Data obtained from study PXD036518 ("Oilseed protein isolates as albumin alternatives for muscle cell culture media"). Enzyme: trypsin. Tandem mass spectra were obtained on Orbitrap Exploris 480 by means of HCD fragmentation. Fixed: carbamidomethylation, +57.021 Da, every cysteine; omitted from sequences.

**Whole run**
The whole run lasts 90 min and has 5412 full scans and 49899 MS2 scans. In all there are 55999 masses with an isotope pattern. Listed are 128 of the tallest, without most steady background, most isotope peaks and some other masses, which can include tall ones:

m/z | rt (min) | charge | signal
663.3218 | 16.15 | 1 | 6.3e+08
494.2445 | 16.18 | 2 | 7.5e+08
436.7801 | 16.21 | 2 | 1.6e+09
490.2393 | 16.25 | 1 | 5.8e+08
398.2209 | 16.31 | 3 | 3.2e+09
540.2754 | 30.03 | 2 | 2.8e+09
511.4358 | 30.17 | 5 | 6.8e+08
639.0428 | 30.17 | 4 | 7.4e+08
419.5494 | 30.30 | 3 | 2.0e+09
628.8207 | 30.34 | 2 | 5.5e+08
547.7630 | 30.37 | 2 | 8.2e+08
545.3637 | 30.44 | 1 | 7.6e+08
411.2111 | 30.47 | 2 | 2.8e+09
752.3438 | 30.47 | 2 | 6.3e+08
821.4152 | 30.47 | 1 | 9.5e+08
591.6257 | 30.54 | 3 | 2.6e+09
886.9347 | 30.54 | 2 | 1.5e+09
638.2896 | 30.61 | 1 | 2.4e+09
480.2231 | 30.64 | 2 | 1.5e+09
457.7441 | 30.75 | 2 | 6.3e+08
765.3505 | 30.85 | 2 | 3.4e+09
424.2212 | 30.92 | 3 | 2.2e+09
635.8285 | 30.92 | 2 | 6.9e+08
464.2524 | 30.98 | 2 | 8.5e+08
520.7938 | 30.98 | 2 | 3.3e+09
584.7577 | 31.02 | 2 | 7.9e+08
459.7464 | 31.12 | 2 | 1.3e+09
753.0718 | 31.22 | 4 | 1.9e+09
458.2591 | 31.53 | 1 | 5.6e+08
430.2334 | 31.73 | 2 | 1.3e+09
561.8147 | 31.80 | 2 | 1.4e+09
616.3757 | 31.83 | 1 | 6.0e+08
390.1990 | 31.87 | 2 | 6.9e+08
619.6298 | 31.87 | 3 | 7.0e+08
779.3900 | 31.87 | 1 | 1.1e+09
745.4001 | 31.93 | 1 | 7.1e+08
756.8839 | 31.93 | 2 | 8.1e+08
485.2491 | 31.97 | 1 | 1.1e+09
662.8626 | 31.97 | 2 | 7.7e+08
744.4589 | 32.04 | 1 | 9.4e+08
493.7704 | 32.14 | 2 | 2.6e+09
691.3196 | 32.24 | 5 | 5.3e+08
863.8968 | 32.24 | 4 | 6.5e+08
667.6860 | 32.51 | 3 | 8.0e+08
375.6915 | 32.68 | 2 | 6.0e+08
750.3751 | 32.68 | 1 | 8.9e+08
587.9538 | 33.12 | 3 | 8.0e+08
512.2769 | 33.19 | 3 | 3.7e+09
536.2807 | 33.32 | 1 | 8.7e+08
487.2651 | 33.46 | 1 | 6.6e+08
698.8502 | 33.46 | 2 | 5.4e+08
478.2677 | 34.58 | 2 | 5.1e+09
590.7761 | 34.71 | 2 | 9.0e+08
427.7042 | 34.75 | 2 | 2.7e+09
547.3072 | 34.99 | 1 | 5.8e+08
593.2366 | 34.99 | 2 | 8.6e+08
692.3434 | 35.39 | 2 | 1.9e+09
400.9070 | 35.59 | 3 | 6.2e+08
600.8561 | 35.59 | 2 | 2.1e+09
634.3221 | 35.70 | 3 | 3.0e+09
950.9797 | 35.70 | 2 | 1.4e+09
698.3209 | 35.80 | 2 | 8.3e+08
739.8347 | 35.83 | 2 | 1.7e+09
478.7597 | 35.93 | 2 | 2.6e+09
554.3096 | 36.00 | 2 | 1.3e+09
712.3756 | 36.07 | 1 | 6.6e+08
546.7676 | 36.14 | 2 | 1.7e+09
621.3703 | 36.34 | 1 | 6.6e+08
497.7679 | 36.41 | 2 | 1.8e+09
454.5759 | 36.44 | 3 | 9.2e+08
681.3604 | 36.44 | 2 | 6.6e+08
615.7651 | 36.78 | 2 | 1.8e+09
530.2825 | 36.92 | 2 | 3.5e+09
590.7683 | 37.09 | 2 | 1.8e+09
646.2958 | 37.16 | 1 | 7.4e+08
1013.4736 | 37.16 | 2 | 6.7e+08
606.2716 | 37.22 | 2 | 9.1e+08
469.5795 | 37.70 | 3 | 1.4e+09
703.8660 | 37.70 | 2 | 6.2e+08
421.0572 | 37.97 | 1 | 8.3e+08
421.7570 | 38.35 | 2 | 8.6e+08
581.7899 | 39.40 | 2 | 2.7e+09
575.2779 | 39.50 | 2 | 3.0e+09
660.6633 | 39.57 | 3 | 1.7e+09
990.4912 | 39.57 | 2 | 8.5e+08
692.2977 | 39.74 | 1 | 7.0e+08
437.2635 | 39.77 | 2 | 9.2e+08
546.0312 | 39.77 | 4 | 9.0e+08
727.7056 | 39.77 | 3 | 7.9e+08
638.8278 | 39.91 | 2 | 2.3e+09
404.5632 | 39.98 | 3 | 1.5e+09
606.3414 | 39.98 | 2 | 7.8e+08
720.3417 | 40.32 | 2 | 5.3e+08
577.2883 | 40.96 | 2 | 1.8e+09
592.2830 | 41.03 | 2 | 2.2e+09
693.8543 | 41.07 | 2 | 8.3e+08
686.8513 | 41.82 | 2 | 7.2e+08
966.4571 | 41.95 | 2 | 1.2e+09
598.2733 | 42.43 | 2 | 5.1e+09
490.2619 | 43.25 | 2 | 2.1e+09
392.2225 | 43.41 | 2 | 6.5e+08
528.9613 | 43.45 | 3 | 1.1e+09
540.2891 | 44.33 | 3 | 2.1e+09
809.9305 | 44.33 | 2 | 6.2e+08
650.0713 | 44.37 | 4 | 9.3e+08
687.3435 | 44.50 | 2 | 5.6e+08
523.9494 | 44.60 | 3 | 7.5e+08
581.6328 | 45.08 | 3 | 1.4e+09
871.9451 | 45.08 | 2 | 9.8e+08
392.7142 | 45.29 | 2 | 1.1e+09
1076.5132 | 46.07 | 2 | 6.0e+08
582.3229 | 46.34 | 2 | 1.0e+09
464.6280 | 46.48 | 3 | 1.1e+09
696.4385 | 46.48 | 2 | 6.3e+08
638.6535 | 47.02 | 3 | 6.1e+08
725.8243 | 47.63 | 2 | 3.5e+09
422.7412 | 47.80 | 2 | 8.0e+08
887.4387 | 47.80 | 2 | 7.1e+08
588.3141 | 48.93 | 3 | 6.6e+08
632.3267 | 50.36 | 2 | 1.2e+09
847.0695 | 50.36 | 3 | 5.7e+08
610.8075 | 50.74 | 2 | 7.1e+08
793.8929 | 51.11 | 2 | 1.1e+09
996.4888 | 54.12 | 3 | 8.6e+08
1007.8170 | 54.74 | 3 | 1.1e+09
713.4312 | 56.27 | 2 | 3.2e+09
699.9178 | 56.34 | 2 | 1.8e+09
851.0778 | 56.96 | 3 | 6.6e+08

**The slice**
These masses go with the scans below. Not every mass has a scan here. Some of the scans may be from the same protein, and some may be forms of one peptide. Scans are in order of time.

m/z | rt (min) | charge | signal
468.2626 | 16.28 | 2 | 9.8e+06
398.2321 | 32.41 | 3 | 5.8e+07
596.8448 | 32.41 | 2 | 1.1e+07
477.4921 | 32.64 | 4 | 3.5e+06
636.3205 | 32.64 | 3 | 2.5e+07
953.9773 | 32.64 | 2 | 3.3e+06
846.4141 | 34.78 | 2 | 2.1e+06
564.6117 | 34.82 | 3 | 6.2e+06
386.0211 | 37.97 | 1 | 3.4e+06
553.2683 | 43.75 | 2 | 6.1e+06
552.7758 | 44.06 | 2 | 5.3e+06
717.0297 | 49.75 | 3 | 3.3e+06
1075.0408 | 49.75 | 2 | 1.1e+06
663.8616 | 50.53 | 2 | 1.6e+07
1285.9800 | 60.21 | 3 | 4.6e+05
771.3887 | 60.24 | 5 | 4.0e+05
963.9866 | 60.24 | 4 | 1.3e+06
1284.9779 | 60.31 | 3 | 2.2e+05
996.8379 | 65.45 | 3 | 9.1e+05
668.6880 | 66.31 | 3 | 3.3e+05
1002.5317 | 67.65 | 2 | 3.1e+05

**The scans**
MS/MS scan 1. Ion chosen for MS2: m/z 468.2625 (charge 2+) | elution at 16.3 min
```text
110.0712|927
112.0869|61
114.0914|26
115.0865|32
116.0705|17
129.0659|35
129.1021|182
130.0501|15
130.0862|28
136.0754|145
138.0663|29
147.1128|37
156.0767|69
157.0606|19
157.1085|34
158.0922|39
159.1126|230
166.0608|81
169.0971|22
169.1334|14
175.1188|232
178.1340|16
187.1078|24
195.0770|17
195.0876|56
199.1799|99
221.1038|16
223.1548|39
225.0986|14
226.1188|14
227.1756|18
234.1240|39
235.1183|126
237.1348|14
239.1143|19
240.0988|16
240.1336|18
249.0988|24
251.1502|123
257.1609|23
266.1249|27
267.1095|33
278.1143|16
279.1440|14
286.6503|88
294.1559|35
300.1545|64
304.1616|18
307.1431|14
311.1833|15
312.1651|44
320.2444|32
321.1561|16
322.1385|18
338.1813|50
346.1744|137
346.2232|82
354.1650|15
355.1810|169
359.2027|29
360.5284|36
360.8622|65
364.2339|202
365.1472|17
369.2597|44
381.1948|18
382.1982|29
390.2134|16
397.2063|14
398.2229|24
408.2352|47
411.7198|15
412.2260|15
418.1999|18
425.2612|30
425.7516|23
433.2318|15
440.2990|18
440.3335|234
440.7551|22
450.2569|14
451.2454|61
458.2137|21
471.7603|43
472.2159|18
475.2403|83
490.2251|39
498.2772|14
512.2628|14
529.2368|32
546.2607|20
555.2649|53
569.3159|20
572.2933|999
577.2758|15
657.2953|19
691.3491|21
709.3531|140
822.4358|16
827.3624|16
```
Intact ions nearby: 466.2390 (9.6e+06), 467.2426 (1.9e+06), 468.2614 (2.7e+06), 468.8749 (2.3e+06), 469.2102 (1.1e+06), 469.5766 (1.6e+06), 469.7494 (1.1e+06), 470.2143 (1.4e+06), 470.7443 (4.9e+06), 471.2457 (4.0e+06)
What each peak is:
  572.29 y4
  110.07 immonium H
  175.12 y1
  364.23 b3
  355.18 y5 2+
  136.08 immonium Y
  709.35 y5
  235.12 int. HP
  251.15 int. LH
  199.18 a2
  286.65 y4 2+
  475.24 y3
  346.22 b3-H2O
  112.09 immonium R-NH3
  555.26 y4-NH3
  338.18 y2
  223.15 int. LH-CO
  158.09 y1-NH3
  157.11 y1-H2O
  458.21 y3-NH3
  227.18 b2
  321.16 y2-NH3
  822.44 y6
  411.72 y6 2+
Likeliest peptide: LLHPHYR (99%)
Source protein: Seed linoleate 9S-lipoxygenase-3 (LOX1.3, P09186)

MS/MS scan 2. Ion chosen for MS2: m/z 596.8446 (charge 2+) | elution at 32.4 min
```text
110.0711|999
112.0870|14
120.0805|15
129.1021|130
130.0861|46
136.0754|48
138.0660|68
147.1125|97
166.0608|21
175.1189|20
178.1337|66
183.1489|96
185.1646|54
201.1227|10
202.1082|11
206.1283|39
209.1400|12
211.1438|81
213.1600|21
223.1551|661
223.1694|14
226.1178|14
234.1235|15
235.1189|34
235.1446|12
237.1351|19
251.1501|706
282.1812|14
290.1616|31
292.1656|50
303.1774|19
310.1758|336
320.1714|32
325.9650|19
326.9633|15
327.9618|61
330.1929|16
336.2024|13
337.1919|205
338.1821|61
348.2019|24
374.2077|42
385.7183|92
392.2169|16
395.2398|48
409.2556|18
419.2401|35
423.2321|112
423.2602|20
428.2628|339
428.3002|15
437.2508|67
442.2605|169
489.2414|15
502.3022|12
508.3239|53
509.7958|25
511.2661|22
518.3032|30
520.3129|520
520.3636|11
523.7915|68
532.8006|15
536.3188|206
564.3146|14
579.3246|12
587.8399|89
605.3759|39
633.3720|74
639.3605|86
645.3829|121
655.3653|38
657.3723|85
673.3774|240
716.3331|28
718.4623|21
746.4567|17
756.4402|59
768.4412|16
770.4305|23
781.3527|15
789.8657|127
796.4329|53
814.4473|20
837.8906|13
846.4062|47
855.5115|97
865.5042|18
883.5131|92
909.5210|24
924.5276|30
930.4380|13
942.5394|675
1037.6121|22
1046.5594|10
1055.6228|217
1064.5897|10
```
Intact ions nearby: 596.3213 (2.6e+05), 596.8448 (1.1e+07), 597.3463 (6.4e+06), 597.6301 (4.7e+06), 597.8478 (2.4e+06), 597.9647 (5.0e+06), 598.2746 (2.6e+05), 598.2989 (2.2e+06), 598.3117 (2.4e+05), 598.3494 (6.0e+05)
What each peak is:
  110.07 immonium H
  251.15 b2
  942.54 y8
  223.16 a2
  520.31 y4
  310.18 y2
  673.38 b6
  1055.62 y9
  536.32 b5
  337.19 b6 2+
  442.26 b8 2+
  129.10 y1-H2O
  645.38 a6
  423.23 int. SVVH
  147.11 y1
  855.51 y7
  183.15 int. PI-CO
  385.72 b7 2+
  883.51 b8
  587.84 precursor-H2O 2+
  657.37 y5
  211.14 int. PI
  523.79 b9 2+
  437.25 b4
  338.18 b3
  756.44 y6
  508.32 a5
  292.17 y2-H2O
  136.08 immonium Y
  130.09 y1-NH3
  374.21 int. PIY
  655.37 b6-H2O
  419.24 b4-H2O
  235.12 int. HP
  320.17 b3-H2O
  924.53 y8-H2O
  518.30 b5-H2O
  348.20 int. HPI
  770.43 b7
  511.27 int. HPIY
  1037.61 y9-H2O
  423.26 y3
  237.14 int. VH
  409.26 a4
  865.50 b8-H2O
  336.20 int. VVH
  209.14 int. VH-CO
  502.30 y4-H2O
  201.12 int. LS
Likeliest peptide: HLSVVHPIYK (99%)
Source protein: Seed linoleate 9S-lipoxygenase-3 (LOX1.3, P09186)

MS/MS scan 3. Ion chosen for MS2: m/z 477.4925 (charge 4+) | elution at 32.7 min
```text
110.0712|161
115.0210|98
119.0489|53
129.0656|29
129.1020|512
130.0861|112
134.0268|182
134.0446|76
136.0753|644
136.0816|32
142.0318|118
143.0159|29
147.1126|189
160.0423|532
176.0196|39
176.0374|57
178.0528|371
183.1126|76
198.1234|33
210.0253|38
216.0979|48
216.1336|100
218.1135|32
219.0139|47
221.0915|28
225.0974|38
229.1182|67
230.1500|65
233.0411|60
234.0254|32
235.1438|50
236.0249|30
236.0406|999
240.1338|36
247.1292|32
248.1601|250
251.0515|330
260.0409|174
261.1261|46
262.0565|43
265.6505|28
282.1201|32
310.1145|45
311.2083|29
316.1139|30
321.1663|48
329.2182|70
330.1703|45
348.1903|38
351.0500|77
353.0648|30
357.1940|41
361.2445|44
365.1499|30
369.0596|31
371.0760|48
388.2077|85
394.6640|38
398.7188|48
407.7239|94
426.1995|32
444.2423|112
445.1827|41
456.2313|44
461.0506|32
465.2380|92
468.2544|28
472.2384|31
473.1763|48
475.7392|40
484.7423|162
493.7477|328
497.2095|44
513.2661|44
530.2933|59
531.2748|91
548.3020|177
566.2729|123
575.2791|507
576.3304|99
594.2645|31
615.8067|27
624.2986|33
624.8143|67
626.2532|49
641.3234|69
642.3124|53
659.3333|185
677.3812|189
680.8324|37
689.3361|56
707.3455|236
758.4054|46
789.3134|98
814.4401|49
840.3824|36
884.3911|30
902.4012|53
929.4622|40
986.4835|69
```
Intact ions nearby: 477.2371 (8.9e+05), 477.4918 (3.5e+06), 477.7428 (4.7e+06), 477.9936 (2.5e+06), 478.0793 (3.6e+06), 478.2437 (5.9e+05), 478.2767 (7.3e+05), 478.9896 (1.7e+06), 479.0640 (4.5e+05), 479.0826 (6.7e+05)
What each peak is:
  136.08 immonium Y
  129.10 y1-H2O
  575.28 y10 2+
  493.75 y9 2+
  248.16 y2
  677.38 y6
  147.11 y1
  659.33 b6
  484.74 y9-H2O 2+
  110.07 immonium H
  566.27 y10-H2O 2+
  444.24 b4
  130.09 y1-NH3
  216.13 b2
  576.33 y5
  407.72 y7 2+
  465.24 y8 2+
  531.27 b5
  329.22 b3
  641.32 b6-H2O
  986.48 y9
  624.81 y11 2+
  229.12 int. LD
  230.15 y2-H2O
  642.31 b6-NH3
  814.44 y7
  216.10 int. SQ
  473.18 int. YGDH
  398.72 y7-H2O 2+
  321.17 b6-H2O 2+
  758.41 b7
  330.17 b6 2+
  310.11 int. GDH
  456.23 y8-H2O 2+
  513.27 b5-H2O
  361.24 y3
  929.46 y8
  198.12 b2-H2O
  311.21 b3-H2O
  221.09 int. YG
  615.81 y11-H2O 2+
Likeliest peptide: SKLDSQVYGDHTSQITK (99%)
Source protein: Seed linoleate 9S-lipoxygenase-3 (LOX1.3, P09186)

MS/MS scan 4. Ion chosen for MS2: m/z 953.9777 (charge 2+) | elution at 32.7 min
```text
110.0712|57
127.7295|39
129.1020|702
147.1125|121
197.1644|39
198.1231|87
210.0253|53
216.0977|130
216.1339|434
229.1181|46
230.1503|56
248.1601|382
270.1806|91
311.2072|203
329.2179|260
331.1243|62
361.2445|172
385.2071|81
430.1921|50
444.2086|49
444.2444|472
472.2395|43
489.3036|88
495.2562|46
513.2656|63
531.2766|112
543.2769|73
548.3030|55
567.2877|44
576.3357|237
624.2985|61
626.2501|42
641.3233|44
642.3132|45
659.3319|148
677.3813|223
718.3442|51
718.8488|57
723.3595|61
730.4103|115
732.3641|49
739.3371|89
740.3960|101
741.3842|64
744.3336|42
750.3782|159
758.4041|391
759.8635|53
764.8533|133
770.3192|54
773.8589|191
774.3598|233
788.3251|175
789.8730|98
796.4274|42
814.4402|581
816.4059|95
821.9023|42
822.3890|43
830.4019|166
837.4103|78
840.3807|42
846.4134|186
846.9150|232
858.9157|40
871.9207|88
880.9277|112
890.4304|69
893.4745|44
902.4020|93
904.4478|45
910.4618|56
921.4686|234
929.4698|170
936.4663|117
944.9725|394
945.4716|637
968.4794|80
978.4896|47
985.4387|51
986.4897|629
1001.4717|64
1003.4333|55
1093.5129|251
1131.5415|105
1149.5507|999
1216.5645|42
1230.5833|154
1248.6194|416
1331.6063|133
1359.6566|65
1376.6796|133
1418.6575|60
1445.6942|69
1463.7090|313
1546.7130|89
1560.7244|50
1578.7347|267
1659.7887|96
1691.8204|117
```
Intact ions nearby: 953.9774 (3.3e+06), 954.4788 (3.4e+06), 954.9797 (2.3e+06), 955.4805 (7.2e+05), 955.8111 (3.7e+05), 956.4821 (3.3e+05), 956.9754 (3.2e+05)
Same neutral mass as scan 3, at another charge and at about the same time. The peaks in common include scan 3's y1, y2, y3, y5, y6, y7, y8 and y9.
What each peak is:
  1149.55 y10
  129.10 y1-H2O
  945.47 precursor-NH3 2+
  986.49 y9
  814.44 y7
  444.24 b4
  216.13 b2
  1248.62 y11
  944.97 precursor-H2O 2+
  758.40 b7
  248.16 y2
  1463.71 y13
  1578.73 y14
  329.22 b3
  1093.51 b10
  576.34 y5
  921.47 b8
  774.36 b14 2+ 13C
  846.92 y15 2+ 13C
  677.38 y6
  311.21 b3-H2O
  773.86 b14 2+
  846.41 y15 2+
  361.24 y3
  929.47 y8
  830.40 b15 2+
  1230.58 b11
  659.33 b6
  764.85 b14-H2O 2+
  1376.68 y12
  216.10 int. SQ
  147.11 y1
  1691.82 y15
  730.41 a7
  531.28 b5
  880.93 b16 2+
  1131.54 y10-H2O
  740.40 b7-H2O
  789.87 y14 2+
  1659.79 b15
  1546.71 b14
  871.92 b16-H2O 2+
  489.30 y4
  198.12 b2-H2O
  968.48 y9-H2O
  837.41 y15-H2O 2+
  1445.69 y13-H2O
  1359.66 y12-NH3
  741.38 b7-NH3
  513.27 b5-H2O
  331.12 int. DSQ
  723.36 y13-H2O 2+
  1418.66 b13
  110.07 immonium H
  910.46 y16 2+
  230.15 y2-H2O
  1560.72 y14-H2O
  430.19 int. DSQV
  444.21 int. LDSQ
  732.36 y13 2+
  978.49 b9
  229.12 int. LD
  642.31 b6-NH3
  904.45 b8-NH3
  641.32 b6-H2O
  893.47 a8
  796.43 y7-H2O
Likeliest peptide: SKLDSQVYGDHTSQITK (99%)
Source protein: Seed linoleate 9S-lipoxygenase-3 (LOX1.3, P09186)

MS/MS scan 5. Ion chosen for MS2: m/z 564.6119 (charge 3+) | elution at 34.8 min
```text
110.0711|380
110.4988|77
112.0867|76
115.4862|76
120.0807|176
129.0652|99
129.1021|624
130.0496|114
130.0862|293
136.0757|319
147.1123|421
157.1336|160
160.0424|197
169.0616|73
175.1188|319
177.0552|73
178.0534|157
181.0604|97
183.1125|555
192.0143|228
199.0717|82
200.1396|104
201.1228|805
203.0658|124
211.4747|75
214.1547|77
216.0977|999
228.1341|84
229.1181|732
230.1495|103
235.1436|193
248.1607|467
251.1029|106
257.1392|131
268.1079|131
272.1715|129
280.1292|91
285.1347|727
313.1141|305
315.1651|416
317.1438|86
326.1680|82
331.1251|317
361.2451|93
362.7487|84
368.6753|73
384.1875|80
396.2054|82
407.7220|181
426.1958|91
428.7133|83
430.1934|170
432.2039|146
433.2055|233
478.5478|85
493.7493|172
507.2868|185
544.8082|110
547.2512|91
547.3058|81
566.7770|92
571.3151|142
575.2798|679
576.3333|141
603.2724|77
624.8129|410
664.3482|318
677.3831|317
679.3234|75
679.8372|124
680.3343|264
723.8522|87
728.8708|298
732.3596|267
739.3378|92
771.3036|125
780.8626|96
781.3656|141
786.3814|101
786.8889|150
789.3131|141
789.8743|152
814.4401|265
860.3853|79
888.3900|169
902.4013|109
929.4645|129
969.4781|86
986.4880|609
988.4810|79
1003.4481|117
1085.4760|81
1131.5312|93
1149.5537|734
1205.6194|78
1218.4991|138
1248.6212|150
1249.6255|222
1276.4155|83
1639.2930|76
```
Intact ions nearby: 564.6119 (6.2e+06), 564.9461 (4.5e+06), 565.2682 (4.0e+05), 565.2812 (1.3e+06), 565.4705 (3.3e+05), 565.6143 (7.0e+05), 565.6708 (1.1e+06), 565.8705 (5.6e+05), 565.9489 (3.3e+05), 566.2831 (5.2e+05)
Relative to scan 4, the neutral mass is about 215.13 Da lighter. Recurring here: that scan's y6, y7, y8, y9, y10, y11, y13 2+ and y14 2+. Moved by the same mass: that scan's b4 to 229.12 (b2 here).
What each peak is:
  216.10 int. SQ
  201.12 a2
  1149.55 y10
  229.12 b2
  575.28 y10 2+
  129.10 y1-H2O
  986.49 y9
  248.16 y2
  147.11 y1
  315.17 int. SQV
  624.81 y11 2+
  110.07 immonium H
  136.08 immonium Y
  677.38 y6
  331.13 int. DSQ
  313.11 int. DSQ-H2O
  130.09 y1-NH3
  732.36 y13 2+
  814.44 y7
  680.33 y12-NH3 2+
  1249.63 y11 13C
  407.72 y7 2+
  493.75 y9 2+
  430.19 int. DSQV
  789.87 y14 2+
  1248.62 y11
  781.37 y14-NH3 2+
  576.33 y5
  929.46 y8
  679.84 y12-H2O 2+
  203.07 int. DS
  200.14 int. QV-CO
  230.15 y2-H2O
  780.86 y14-H2O 2+
  1131.53 y10-H2O
  361.25 y3
  426.20 b4-H2O
  723.85 y13-NH3 2+
  317.14 int. TSQ
  228.13 int. QV
  860.39 b8-H2O
Likeliest peptide: LDSQVYGDHTSQITK (99%)
Source protein: Seed linoleate 9S-lipoxygenase-3 (LOX1.3, P09186)

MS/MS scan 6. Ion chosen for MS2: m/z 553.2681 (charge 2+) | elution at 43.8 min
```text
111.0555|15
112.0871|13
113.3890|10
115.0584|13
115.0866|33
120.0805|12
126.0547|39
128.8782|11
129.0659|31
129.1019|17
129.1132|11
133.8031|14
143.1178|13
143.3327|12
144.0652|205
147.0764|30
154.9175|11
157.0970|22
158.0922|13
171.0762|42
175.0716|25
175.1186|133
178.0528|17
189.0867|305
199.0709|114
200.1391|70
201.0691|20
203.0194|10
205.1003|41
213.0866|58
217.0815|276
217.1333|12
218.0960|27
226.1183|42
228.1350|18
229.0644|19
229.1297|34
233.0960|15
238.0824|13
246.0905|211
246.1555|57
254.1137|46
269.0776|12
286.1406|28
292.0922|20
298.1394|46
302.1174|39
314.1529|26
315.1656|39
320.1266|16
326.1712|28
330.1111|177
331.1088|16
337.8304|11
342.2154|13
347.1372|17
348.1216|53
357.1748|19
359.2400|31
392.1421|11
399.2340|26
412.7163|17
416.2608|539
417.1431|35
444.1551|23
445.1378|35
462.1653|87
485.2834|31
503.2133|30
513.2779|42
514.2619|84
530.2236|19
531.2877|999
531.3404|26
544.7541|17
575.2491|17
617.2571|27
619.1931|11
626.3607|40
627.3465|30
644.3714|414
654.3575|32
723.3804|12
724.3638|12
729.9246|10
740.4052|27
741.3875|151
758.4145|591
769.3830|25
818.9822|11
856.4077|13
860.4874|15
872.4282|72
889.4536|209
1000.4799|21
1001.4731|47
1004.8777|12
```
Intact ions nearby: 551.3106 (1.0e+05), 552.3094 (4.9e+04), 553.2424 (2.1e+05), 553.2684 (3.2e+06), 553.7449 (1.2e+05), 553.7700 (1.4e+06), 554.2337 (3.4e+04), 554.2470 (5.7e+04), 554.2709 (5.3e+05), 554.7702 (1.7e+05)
What each peak is:
  531.29 y5
  758.41 y7
  416.26 y4
  644.37 y6
  189.09 a2
  217.08 b2
  246.09 int. MN
  889.45 y8
  330.11 b3-H2O
  741.39 y7-NH3
  175.12 y1
  199.07 b2-H2O
  462.17 b4
  514.26 y5-NH3
  872.43 y8-NH3
  200.14 int. NI-CO
  246.16 y2
  348.12 b3
  205.10 int. TM-CO
  445.14 b4-NH3
  229.13 y2-NH3
  359.24 y3
  627.35 y6-NH3
  286.14 int. IN[Deamidated]G
  218.10 int. MN-CO
  399.23 y4-NH3
  444.16 b4-H2O
  357.17 int. N[Deamidated]GLA
  228.14 int. NI
  575.25 b5
  347.14 int. TMN
  544.75 precursor-NH3 2+
  320.13 a3
  233.10 int. TM
  158.09 y1-NH3
  112.09 immonium R-NH3
  342.22 y3-NH3
  129.11 immonium R
Likeliest peptide: DTMNIN[Deamidated]GLAR (99%)
Source protein: Seed linoleate 9S-lipoxygenase-3 (LOX1.3, P09186)

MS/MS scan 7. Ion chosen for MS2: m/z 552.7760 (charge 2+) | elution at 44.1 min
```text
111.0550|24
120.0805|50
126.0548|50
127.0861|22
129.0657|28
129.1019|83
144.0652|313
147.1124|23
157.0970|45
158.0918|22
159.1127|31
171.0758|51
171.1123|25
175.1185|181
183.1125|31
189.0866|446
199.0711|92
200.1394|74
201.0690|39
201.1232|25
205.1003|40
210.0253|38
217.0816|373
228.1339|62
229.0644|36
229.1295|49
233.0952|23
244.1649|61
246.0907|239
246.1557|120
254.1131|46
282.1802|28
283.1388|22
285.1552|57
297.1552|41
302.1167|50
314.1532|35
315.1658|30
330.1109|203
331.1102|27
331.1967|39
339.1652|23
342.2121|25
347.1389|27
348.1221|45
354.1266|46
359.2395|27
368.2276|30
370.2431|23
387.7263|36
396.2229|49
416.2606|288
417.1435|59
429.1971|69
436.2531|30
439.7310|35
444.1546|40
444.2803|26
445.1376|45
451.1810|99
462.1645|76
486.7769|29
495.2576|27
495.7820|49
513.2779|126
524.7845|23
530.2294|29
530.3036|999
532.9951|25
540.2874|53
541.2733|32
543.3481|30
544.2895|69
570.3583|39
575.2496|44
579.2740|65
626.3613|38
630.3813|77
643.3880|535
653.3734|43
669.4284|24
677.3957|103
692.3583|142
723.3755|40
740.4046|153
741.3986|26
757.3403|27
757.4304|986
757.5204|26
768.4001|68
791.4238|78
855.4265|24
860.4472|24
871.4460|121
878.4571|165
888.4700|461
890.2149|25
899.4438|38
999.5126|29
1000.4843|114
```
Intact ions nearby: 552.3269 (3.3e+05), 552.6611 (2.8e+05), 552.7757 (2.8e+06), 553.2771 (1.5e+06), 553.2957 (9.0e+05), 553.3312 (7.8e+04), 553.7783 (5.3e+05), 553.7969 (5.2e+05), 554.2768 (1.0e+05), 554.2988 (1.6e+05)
Against scan 6, this peptide measures about 0.98 Da lighter. Shared peaks include scan 6's b2, b3, b4, b5, y1, y2, y3 and y4. Moved by the same mass: that scan's y5 to 530.30, y6 to 643.39, y7 to 757.43, y8 to 888.47.
What each peak is:
  530.30 y5
  757.43 y7
  643.39 y6
  888.47 y8
  189.09 a2
  217.08 b2
  416.26 y4
  246.09 int. MN
  330.11 b3-H2O
  175.12 y1
  740.40 y7-NH3
  513.28 y5-NH3
  871.45 y8-NH3
  246.16 y2
  199.07 b2-H2O
  462.16 b4
  200.14 int. NI-CO
  228.13 int. NI
  285.16 int. ING
  229.13 y2-NH3
  445.14 b4-NH3
  348.12 b3
  575.25 b5
  205.10 int. TM-CO
  444.15 b4-H2O
  626.36 y6-NH3
  495.26 y9 2+
  347.14 int. TMN
  359.24 y3
  171.11 int. GL
  342.21 y3-NH3
  233.10 int. TM
  158.09 y1-NH3
Likeliest peptide: DTMNINGLAR (99%)
Source protein: Seed linoleate 9S-lipoxygenase-3 (LOX1.3, P09186)
Likely also present: KQIVTVEGGLSVISPK [z=3] - y1 147.11, y2 244.16, y3 331.20, b3 370.24, y4 444.28, y5 543.35, b5 570.36, y6 630.38, b6 669.43

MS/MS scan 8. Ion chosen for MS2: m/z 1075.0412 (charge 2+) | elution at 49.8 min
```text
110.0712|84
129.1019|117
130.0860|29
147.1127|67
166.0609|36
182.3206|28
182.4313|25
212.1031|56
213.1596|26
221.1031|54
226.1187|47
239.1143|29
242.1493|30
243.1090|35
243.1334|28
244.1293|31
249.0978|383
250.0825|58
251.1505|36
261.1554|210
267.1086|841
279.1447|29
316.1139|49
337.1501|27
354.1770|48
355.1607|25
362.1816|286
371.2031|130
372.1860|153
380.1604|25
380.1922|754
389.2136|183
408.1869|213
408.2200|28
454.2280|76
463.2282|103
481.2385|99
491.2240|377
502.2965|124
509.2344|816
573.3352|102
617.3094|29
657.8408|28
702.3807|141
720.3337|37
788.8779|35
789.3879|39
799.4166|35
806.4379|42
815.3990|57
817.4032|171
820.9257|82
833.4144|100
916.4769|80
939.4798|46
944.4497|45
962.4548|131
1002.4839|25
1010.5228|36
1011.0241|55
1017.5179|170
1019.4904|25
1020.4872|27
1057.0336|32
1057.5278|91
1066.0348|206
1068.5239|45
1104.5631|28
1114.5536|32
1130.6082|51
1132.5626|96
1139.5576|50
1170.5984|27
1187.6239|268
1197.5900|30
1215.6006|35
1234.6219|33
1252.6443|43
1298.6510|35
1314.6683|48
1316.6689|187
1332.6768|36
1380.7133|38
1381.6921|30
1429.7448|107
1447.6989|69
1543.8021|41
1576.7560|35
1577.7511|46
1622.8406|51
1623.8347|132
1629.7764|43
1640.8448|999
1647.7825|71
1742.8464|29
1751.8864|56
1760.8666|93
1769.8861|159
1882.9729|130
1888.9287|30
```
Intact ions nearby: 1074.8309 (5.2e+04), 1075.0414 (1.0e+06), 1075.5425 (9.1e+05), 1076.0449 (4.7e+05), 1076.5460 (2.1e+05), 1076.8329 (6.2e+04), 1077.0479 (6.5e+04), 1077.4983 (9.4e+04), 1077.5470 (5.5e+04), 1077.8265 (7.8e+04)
What each peak is:
  1640.84 y15
  267.11 b2
  509.23 b4
  380.19 b3
  249.10 b2-H2O
  491.22 b4-H2O
  362.18 b3-H2O
  1187.62 y11
  261.16 y2
  1066.03 precursor-H2O 2+
  1316.67 y12
  389.21 y3
  817.40 y7
  1017.52 y9
  1769.89 y16
  372.19 y3-NH3
  702.38 y6
  1623.83 y15-NH3
  962.45 b8
  1882.97 y17
  371.20 y3-H2O
  502.30 y4
  129.10 y1-H2O
  1429.74 y13
  573.34 y5
  833.41 b7
  481.24 a4
  1132.56 b10
  1760.87 b16
  110.07 immonium H
  820.93 y15 2+
  916.48 y8
  454.23 int. LEPN
  1647.78 b15
  1447.70 b13
  147.11 y1
  815.40 b7-H2O
  212.10 int. PN
  1751.89 y16-H2O
  1011.02 y18 2+ 13C
  1622.84 y15-H2O
  1130.61 y10
  316.11 int. DEA
  1314.67 b12-H2O
  1577.75 b14 13C
  944.45 b8-H2O
  1629.78 b15-H2O
  1543.80 y14
  720.33 b6
  251.15 int. HL
  1332.68 b12
  1010.52 y18 2+
  243.11 int. QN
  1298.65 y12-H2O
  1576.76 b14
  788.88 b14 2+
  1215.60 b11-H2O
  1114.55 b10-H2O
  244.13 y2-NH3
  242.15 int. IQ
  1888.93 b17
  130.09 y1-NH3
  239.11 a2
  617.31 b11 2+
  1742.85 b16-H2O
  657.84 b12-H2O 2+
  1104.56 a10
  243.13 int. LE
  1170.60 y11-NH3
Likeliest peptide: EHLEPNLEGLTVDEAIQNK (99%)
Source protein: Seed linoleate 9S-lipoxygenase-3 (LOX1.3, P09186)

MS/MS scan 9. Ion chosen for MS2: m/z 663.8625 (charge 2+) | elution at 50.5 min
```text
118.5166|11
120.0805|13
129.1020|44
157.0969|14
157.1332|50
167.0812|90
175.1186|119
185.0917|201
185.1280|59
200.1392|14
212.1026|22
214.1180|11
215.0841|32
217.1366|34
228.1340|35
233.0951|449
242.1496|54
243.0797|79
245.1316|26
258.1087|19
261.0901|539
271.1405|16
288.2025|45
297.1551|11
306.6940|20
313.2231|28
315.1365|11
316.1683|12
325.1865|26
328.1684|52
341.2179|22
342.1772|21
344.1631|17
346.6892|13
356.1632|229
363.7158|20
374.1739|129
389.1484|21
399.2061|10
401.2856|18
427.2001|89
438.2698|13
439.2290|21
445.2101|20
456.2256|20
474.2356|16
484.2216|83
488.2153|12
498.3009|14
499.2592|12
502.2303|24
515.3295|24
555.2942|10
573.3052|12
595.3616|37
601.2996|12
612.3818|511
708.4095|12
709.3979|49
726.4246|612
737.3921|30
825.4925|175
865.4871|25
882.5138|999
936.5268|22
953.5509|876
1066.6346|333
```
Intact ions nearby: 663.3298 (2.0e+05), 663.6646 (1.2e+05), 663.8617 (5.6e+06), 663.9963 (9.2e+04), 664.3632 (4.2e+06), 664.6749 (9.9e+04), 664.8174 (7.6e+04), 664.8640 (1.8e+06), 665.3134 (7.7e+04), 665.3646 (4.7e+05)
What each peak is:
  882.51 y8
  953.55 y9
  726.42 y6
  261.09 b2
  612.38 y5
  233.10 a2
  1066.63 y10
  356.16 b3-H2O
  825.49 y7
  374.17 b3
  175.12 y1
  427.20 b4-H2O
  484.22 b5-H2O
  243.08 b2-H2O
  185.13 int. LA
  242.15 int. LAG
  157.13 int. LA-CO
  709.40 y6-NH3
  288.20 y2
  129.10 int. GV-CO
  228.13 int. NL
  217.14 int. ML-CO
  245.13 int. ML
  325.19 int. PNL
  865.49 y8-NH3
  515.33 y4
  502.23 b5
  212.10 int. NP
  341.22 int. NLI
  936.53 y9-NH3
  342.18 int. AGVN
  439.23 int. NPNL
  445.21 b4
  363.72 y6 2+
  401.29 y3
  271.14 int. GVN
  474.24 a5
  157.10 int. GV
  200.14 int. NL-CO
  498.30 y4-NH3
  438.27 int. PNLI
  573.31 a6
  316.17 int. MLA
  601.30 b6
  214.12 int. VN
Likeliest peptide: EMLAGVNPNLIR (99%)
Source protein: Seed linoleate 9S-lipoxygenase-3 (LOX1.3, P09186)

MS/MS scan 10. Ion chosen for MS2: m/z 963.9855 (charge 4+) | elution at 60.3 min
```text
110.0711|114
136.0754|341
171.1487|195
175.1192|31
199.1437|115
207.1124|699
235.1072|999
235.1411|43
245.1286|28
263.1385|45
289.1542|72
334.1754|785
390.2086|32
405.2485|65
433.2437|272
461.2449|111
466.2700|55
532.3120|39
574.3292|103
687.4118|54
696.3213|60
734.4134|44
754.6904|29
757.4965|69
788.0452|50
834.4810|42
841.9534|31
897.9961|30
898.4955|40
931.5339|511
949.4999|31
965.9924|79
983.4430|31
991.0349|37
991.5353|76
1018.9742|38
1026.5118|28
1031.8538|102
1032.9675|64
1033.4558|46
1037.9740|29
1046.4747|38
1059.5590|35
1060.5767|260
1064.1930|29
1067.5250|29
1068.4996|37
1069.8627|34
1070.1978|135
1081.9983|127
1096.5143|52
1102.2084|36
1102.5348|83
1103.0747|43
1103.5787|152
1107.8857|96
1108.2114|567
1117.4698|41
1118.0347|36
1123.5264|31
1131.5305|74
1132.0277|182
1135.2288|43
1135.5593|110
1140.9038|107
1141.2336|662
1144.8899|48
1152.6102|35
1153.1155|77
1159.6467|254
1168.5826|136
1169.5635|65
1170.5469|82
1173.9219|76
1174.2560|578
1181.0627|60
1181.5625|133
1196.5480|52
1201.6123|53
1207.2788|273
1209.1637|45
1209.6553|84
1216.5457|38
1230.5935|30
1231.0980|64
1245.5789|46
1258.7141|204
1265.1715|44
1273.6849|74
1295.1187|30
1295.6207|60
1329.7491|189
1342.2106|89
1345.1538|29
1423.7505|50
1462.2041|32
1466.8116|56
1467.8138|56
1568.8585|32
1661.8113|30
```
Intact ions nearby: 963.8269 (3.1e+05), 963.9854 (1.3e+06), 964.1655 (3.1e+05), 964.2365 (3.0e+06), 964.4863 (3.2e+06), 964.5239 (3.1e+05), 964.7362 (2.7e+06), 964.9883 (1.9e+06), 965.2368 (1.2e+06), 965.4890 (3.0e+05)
What each peak is:
  235.11 b2
  334.18 b3
  207.11 a2
  931.53 y8
  136.08 immonium Y
  433.24 b4
  1060.58 y9
  1159.65 y10
  1258.71 y11
  171.15 int. VV-CO
  1329.75 y12
  199.14 int. VV
  110.07 immonium H
  461.24 y4
  1140.90 y29 3+
  574.33 y5
  1107.89 y28 3+
  1209.66 y21 2+ 13C
  1153.12 y20 2+ 13C
  1173.92 y30 3+
  991.54 y17 2+ 13C
  405.25 a4
  1467.81 y13 13C
  1466.81 y13
  466.27 y8 2+
  687.41 y6
  263.14 int. YV
  1209.16 y21 2+
  1103.07 y19 2+
  834.48 y7
  898.50 y16 2+ 13C
  532.31 b5
  991.03 y17 2+
  1152.61 y20 2+
  1059.56 y18 2+
  1069.86 y27 3+
  390.21 y3
  175.12 y1
  898.00 y16 2+
  245.13 int. PF
Likeliest peptide: AYVVVNDSCYHQLVSHWLNTHAVVEPFIIATNR (99%)
Source protein: Seed linoleate 9S-lipoxygenase-3 (LOX1.3, P09186)

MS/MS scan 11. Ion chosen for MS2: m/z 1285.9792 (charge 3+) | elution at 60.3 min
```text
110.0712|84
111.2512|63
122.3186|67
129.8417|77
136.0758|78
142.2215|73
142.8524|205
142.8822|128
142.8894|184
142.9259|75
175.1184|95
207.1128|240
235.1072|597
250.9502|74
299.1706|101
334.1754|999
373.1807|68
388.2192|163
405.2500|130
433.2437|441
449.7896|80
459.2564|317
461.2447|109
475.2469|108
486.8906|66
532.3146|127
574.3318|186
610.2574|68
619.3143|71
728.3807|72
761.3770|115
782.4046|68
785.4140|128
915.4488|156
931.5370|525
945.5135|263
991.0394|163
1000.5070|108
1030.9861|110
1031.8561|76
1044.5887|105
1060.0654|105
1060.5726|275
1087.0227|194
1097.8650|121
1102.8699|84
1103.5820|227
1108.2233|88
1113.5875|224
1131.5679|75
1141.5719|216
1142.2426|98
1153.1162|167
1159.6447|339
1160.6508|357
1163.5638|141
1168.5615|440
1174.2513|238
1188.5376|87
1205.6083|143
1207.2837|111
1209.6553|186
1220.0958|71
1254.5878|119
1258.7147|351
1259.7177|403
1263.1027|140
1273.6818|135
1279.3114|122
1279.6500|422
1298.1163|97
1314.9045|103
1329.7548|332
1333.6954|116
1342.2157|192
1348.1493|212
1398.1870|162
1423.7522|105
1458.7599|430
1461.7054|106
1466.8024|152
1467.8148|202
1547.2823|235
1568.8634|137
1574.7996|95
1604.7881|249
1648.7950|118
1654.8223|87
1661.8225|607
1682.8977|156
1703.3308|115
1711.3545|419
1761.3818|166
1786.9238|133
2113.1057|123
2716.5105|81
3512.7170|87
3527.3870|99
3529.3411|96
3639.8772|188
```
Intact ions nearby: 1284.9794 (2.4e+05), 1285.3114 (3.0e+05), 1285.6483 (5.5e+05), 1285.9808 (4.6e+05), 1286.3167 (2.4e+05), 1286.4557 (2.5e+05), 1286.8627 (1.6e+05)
What each peak is:
  334.18 b3
  1661.82 y28 2+
  235.11 b2
  931.54 y8
  433.24 b4
  1279.65 precursor-NH3 3+
  1711.35 y29 2+
  1259.72 y11 13C
  1160.65 y10 13C
  1258.71 y11
  1159.64 y10
  1329.75 y12
  1060.57 y9
  1604.79 y27 2+
  207.11 a2
  1174.25 y30 3+
  1547.28 y26 2+
  1103.58 y19 2+
  1348.15 b23 2+
  1467.81 y13 13C
  1342.22 y23 2+
  574.33 y5
  1209.66 y21 2+
  1153.12 y20 2+
  1682.90 y15
  1466.80 y13
  1263.10 b21 2+
  1273.68 y22 2+
  405.25 a4
  532.31 b5
  1279.31 precursor-H2O 3+
  1254.59 b21-NH3 2+
  1648.80 b14
  1333.70 y23-NH3 2+
  761.38 b7
  1207.28 y31 3+
  461.24 y4
  1060.07 y18 2+
  1423.75 y24 2+
  175.12 y1
  110.07 immonium H
  136.08 immonium Y
  373.18 y3-NH3
Likeliest peptide: AYVVVNDSCYHQLVSHWLN[Deamidated]THAVVEPFIIATNR isolated at M+2 (90%)
Source protein: Seed linoleate 9S-lipoxygenase-3 (LOX1.3, P09186)

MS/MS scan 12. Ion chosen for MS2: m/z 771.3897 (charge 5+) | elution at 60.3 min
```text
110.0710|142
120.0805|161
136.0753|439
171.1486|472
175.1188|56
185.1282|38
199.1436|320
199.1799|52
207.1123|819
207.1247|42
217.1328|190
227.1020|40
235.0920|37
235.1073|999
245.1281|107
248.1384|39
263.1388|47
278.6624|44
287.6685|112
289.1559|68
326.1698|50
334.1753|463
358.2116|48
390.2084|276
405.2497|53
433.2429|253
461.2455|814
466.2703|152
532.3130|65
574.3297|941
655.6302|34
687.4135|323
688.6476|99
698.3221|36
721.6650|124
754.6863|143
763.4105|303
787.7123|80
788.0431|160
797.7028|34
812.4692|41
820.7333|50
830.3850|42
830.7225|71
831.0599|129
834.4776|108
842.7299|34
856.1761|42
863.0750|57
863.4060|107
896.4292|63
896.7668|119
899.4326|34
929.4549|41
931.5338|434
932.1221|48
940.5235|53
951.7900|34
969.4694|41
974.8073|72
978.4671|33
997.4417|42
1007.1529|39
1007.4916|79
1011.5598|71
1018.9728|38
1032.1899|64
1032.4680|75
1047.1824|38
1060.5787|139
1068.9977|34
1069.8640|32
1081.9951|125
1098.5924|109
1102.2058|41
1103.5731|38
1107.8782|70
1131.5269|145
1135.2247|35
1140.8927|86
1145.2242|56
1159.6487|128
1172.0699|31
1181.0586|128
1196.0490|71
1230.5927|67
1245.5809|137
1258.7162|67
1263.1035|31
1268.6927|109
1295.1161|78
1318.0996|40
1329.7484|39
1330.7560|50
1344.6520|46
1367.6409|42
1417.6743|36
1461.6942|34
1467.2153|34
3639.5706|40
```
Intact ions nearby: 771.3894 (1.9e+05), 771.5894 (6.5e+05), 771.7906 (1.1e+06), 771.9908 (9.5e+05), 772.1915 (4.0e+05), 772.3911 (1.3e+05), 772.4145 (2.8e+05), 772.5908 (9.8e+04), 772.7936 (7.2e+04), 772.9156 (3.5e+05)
The same neutral mass as scan 10, at another charge and at about the same time. Recurring here: that scan's y8 2+, y9, y10, y11, y12, y27 3+, y28 3+ and y29 3+.
What each peak is:
  235.11 b2
  574.33 y5
  207.11 a2
  461.25 y4
  171.15 int. VV-CO
  334.18 b3
  136.08 immonium Y
  931.53 y8
  687.41 y6
  199.14 int. VV
  390.21 y3
  433.24 b4
  217.13 int. PF-CO
  120.08 immonium F
  466.27 y8 2+
  110.07 immonium H
  1060.58 y9
  1159.65 y10
  287.67 y5 2+
  834.48 y7
  245.13 int. PF
  1140.89 y29 3+
  1007.49 b26 3+ 13C
  974.81 b25 3+
  1107.88 y28 3+
  1258.72 y11
  532.31 b5
  175.12 y1
  405.25 a4
  326.17 int. VEP
  1330.76 y12 13C
  358.21 int. PFI
  263.14 int. YV
  278.66 y5-H2O 2+
  227.10 int. EP
  1329.75 y12
  1007.15 b26 3+
  185.13 int. IA
  1461.69 b25 2+
  1069.86 y27 3+
Likeliest peptide: AYVVVNDSCYHQLVSHWLNTHAVVEPFIIATNR (99%)
Source protein: Seed linoleate 9S-lipoxygenase-3 (LOX1.3, P09186)

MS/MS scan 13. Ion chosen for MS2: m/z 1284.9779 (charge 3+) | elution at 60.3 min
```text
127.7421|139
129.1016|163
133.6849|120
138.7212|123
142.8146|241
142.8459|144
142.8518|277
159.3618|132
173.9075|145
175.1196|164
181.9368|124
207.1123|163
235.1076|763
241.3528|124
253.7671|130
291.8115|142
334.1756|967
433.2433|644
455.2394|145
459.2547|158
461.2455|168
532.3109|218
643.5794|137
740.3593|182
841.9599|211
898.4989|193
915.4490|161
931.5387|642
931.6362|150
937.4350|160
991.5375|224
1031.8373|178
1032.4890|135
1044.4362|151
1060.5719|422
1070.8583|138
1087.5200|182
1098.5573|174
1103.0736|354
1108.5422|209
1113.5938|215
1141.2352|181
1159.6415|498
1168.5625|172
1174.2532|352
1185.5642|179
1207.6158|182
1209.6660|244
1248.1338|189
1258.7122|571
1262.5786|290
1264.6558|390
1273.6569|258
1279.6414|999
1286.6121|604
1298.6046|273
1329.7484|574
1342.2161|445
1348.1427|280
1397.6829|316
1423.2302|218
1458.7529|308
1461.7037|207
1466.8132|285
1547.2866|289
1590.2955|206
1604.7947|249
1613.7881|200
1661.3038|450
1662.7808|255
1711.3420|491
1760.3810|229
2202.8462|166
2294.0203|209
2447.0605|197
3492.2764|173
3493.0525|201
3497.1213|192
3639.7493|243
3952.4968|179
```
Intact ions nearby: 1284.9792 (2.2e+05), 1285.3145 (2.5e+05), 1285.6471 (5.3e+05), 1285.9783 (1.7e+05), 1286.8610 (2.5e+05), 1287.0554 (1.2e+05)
The same neutral mass as scan 12, in a different charge state and at about the same time. Shared peaks include scan 12's b25 2+, y1, y4, y8, y9, y10, y11 and y12.
What each peak is:
  334.18 b3
  235.11 b2
  433.24 b4
  931.54 y8
  1329.75 y12
  1258.71 y11
  1159.64 y10
  1661.30 y28 2+
  1060.57 y9
  1264.66 y22-NH3 2+
  1103.07 y19 2+
  1262.58 b21 2+
  1466.81 y13
  1760.38 y30 2+
  532.31 b5
  1423.23 y24 2+
  1461.70 b25 2+
  1185.56 b20-NH3 2+
  461.25 y4
  175.12 y1
  207.11 a2
Likeliest peptide: AYVVVNDSCYHQLVSHWLNTHAVVEPFIIATNR (90%)
Source protein: Seed linoleate 9S-lipoxygenase-3 (LOX1.3, P09186)

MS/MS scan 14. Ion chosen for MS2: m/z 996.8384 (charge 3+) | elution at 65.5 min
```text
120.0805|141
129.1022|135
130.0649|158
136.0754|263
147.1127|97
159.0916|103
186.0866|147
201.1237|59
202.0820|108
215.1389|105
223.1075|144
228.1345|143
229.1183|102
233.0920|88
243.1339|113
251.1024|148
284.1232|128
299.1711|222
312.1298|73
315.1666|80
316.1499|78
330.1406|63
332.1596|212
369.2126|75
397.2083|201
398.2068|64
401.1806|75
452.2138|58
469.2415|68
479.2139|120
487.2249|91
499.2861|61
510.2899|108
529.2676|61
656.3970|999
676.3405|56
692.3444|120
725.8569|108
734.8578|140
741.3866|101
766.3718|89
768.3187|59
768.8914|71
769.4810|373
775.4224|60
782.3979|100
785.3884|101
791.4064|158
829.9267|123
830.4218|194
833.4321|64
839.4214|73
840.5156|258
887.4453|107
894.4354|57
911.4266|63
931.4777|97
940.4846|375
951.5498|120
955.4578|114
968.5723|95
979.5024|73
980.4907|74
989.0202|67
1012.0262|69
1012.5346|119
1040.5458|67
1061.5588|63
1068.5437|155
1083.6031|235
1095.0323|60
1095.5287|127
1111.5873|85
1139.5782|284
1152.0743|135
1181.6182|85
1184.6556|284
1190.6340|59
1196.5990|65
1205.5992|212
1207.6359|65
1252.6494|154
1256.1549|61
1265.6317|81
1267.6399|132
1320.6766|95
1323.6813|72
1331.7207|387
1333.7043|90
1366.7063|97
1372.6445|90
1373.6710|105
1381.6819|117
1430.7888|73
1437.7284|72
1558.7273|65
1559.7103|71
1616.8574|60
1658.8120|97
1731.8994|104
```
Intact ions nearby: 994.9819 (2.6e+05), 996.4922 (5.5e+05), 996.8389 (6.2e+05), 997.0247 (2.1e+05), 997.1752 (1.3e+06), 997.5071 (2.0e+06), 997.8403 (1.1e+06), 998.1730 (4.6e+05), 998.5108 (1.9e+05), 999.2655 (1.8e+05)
What each peak is:
  656.40 y6
  1331.72 y12
  769.48 y7
  1184.66 y11
  136.08 immonium Y
  840.52 y8
  1083.60 y10
  332.16 b3-H2O
  397.21 int. LPAD
  251.10 b2
  223.11 a2
  120.08 immonium F
  129.10 y1-H2O
  284.12 int. PAD
  951.55 y9-NH3
  479.21 b4
  1012.53 y17 2+ 13C
  510.29 int. PADLI
  1731.90 y15
  159.09 immonium W
  147.11 y1
  968.57 y9
  1372.64 b12
  233.09 b2-H2O
  1181.62 y21-NH3 2+
  316.15 int. SVE
  401.18 int. DWV
  1430.79 y13
  1012.03 y17 2+
  1558.73 b13
  1061.56 y18 2+
  1616.86 y14
  768.32 b7
Likeliest peptide: YSVEMSAVVYKDWVFTDQALPADLIK (99%)
Source protein: Seed linoleate 9S-lipoxygenase-3 (LOX1.3, P09186)

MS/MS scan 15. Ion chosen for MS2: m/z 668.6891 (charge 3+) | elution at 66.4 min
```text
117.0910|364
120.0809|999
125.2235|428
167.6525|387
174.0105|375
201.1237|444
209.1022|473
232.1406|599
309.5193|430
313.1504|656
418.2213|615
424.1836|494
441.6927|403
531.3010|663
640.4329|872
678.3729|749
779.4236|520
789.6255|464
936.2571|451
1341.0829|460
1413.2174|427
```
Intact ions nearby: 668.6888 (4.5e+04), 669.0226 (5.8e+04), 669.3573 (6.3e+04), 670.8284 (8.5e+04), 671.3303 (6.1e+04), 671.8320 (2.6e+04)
What each peak is:
  120.08 immonium F
  678.37 y5
  531.30 y4
  418.22 y3
  232.14 y2
  779.42 y6
  201.12 b2
Likeliest peptide: LSLVNDGGVIEQTFLWGR (90%)
Source protein: Seed linoleate 9S-lipoxygenase-3 (LOX1.3, P09186)

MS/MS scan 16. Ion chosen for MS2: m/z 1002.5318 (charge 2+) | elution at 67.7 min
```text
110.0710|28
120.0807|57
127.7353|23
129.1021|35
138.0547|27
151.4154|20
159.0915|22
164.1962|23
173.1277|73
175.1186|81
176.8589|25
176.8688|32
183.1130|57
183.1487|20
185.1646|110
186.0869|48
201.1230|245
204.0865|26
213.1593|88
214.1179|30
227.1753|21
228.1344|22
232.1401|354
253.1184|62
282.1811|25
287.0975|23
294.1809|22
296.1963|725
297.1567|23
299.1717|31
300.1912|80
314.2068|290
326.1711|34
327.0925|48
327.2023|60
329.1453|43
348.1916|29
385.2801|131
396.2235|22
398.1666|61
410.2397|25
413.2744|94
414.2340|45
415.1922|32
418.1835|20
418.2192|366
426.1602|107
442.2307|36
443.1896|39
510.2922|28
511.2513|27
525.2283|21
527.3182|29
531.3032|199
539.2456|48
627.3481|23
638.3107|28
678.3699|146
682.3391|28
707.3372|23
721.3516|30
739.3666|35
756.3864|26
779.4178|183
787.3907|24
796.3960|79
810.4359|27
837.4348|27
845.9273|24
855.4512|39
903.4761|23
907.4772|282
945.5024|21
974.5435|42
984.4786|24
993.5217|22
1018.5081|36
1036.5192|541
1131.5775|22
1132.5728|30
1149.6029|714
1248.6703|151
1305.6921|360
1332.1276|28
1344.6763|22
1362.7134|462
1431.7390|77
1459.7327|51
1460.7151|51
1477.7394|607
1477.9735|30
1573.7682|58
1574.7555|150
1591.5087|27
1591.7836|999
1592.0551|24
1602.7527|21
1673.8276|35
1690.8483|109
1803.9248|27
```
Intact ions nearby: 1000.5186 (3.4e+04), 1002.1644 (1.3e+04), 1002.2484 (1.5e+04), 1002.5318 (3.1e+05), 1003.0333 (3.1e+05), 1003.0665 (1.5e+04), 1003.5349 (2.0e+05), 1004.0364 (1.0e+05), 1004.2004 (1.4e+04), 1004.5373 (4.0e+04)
The same neutral mass as scan 15, in a different charge state. Shared peaks include scan 15's b2, y2, y3, y4, y5 and y6.
What each peak is:
  1591.78 y14
  296.20 b3-H2O
  1149.60 y9
  1477.74 y13
  1036.52 y8
  1362.71 y12
  418.22 y3
  1305.69 y11
  232.14 y2
  314.21 b3
  907.48 y7
  201.12 b2
  531.30 y4
  779.42 y6
  1248.67 y10
  1574.76 y14-NH3
  678.37 y5
  385.28 a4
  185.16 int. LV-CO
  1690.85 y15
  413.27 b4
  213.16 int. LV
  175.12 y1
  300.19 int. SLV
  796.40 y14 2+
  173.13 a2
  327.20 int. LVN
  1573.77 y14-H2O
  183.11 b2-H2O
  120.08 immonium F
  1459.73 y13-H2O
  1460.72 y13-NH3
  414.23 int. SLVN
  329.15 int. VND
  855.45 b9
  1018.51 y8-H2O
  442.23 int. LVND
  1673.83 y15-NH3
  739.37 y13 2+
  1132.57 y9-NH3
  214.12 int. VN
  527.32 b5
  682.34 b7-NH3
  510.29 b5-NH3
  1803.92 y16
  756.39 b8
  282.18 int. SLV-H2O
  845.93 y15 2+
  787.39 y14-H2O 2+
  287.10 int. NDG
  993.52 precursor-H2O 2+
  159.09 immonium W
Likeliest peptide: LSLVNDGGVIEQTFLWGR (99%)
Source protein: Seed linoleate 9S-lipoxygenase-3 (LOX1.3, P09186)

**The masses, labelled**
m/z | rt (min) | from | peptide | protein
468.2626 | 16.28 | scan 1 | LLHPHYR | LOX1.3
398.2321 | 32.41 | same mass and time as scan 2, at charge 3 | HLSVVHPIYK | LOX1.3
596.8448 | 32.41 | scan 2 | HLSVVHPIYK | LOX1.3
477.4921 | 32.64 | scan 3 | SKLDSQVYGDHTSQITK | LOX1.3
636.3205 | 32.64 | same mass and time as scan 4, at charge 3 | SKLDSQVYGDHTSQITK | LOX1.3
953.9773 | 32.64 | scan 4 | SKLDSQVYGDHTSQITK | LOX1.3
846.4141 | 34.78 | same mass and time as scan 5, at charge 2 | LDSQVYGDHTSQITK | LOX1.3
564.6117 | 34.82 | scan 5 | LDSQVYGDHTSQITK | LOX1.3
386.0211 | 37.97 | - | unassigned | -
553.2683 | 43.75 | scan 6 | DTMNIN[Deamidated]GLAR | LOX1.3
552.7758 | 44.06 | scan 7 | DTMNINGLAR | LOX1.3
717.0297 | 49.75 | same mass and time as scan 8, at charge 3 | EHLEPNLEGLTVDEAIQNK | LOX1.3
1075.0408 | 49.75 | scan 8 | EHLEPNLEGLTVDEAIQNK | LOX1.3
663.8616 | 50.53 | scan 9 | EMLAGVNPNLIR | LOX1.3
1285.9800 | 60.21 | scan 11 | AYVVVNDSCYHQLVSHWLN[Deamidated]THAVVEPFIIATNR isolated at M+2 | LOX1.3
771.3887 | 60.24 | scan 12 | AYVVVNDSCYHQLVSHWLNTHAVVEPFIIATNR | LOX1.3
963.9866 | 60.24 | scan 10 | AYVVVNDSCYHQLVSHWLNTHAVVEPFIIATNR | LOX1.3
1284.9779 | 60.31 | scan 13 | AYVVVNDSCYHQLVSHWLNTHAVVEPFIIATNR | LOX1.3
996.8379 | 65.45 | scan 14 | YSVEMSAVVYKDWVFTDQALPADLIK | LOX1.3
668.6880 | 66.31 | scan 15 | LSLVNDGGVIEQTFLWGR | LOX1.3
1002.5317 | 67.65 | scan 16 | LSLVNDGGVIEQTFLWGR | LOX1.3

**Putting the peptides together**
- Scans 1, 2, 3, 4, 5, 6, 7, 8, 9, 10, 11, 12, 13, 14, 15 and 16: 10 peptides of Seed linoleate 9S-lipoxygenase-3 (LOX1.3, P09186). These scans cover residues 367-378, 387-422 and 503-606 of its 857 residues.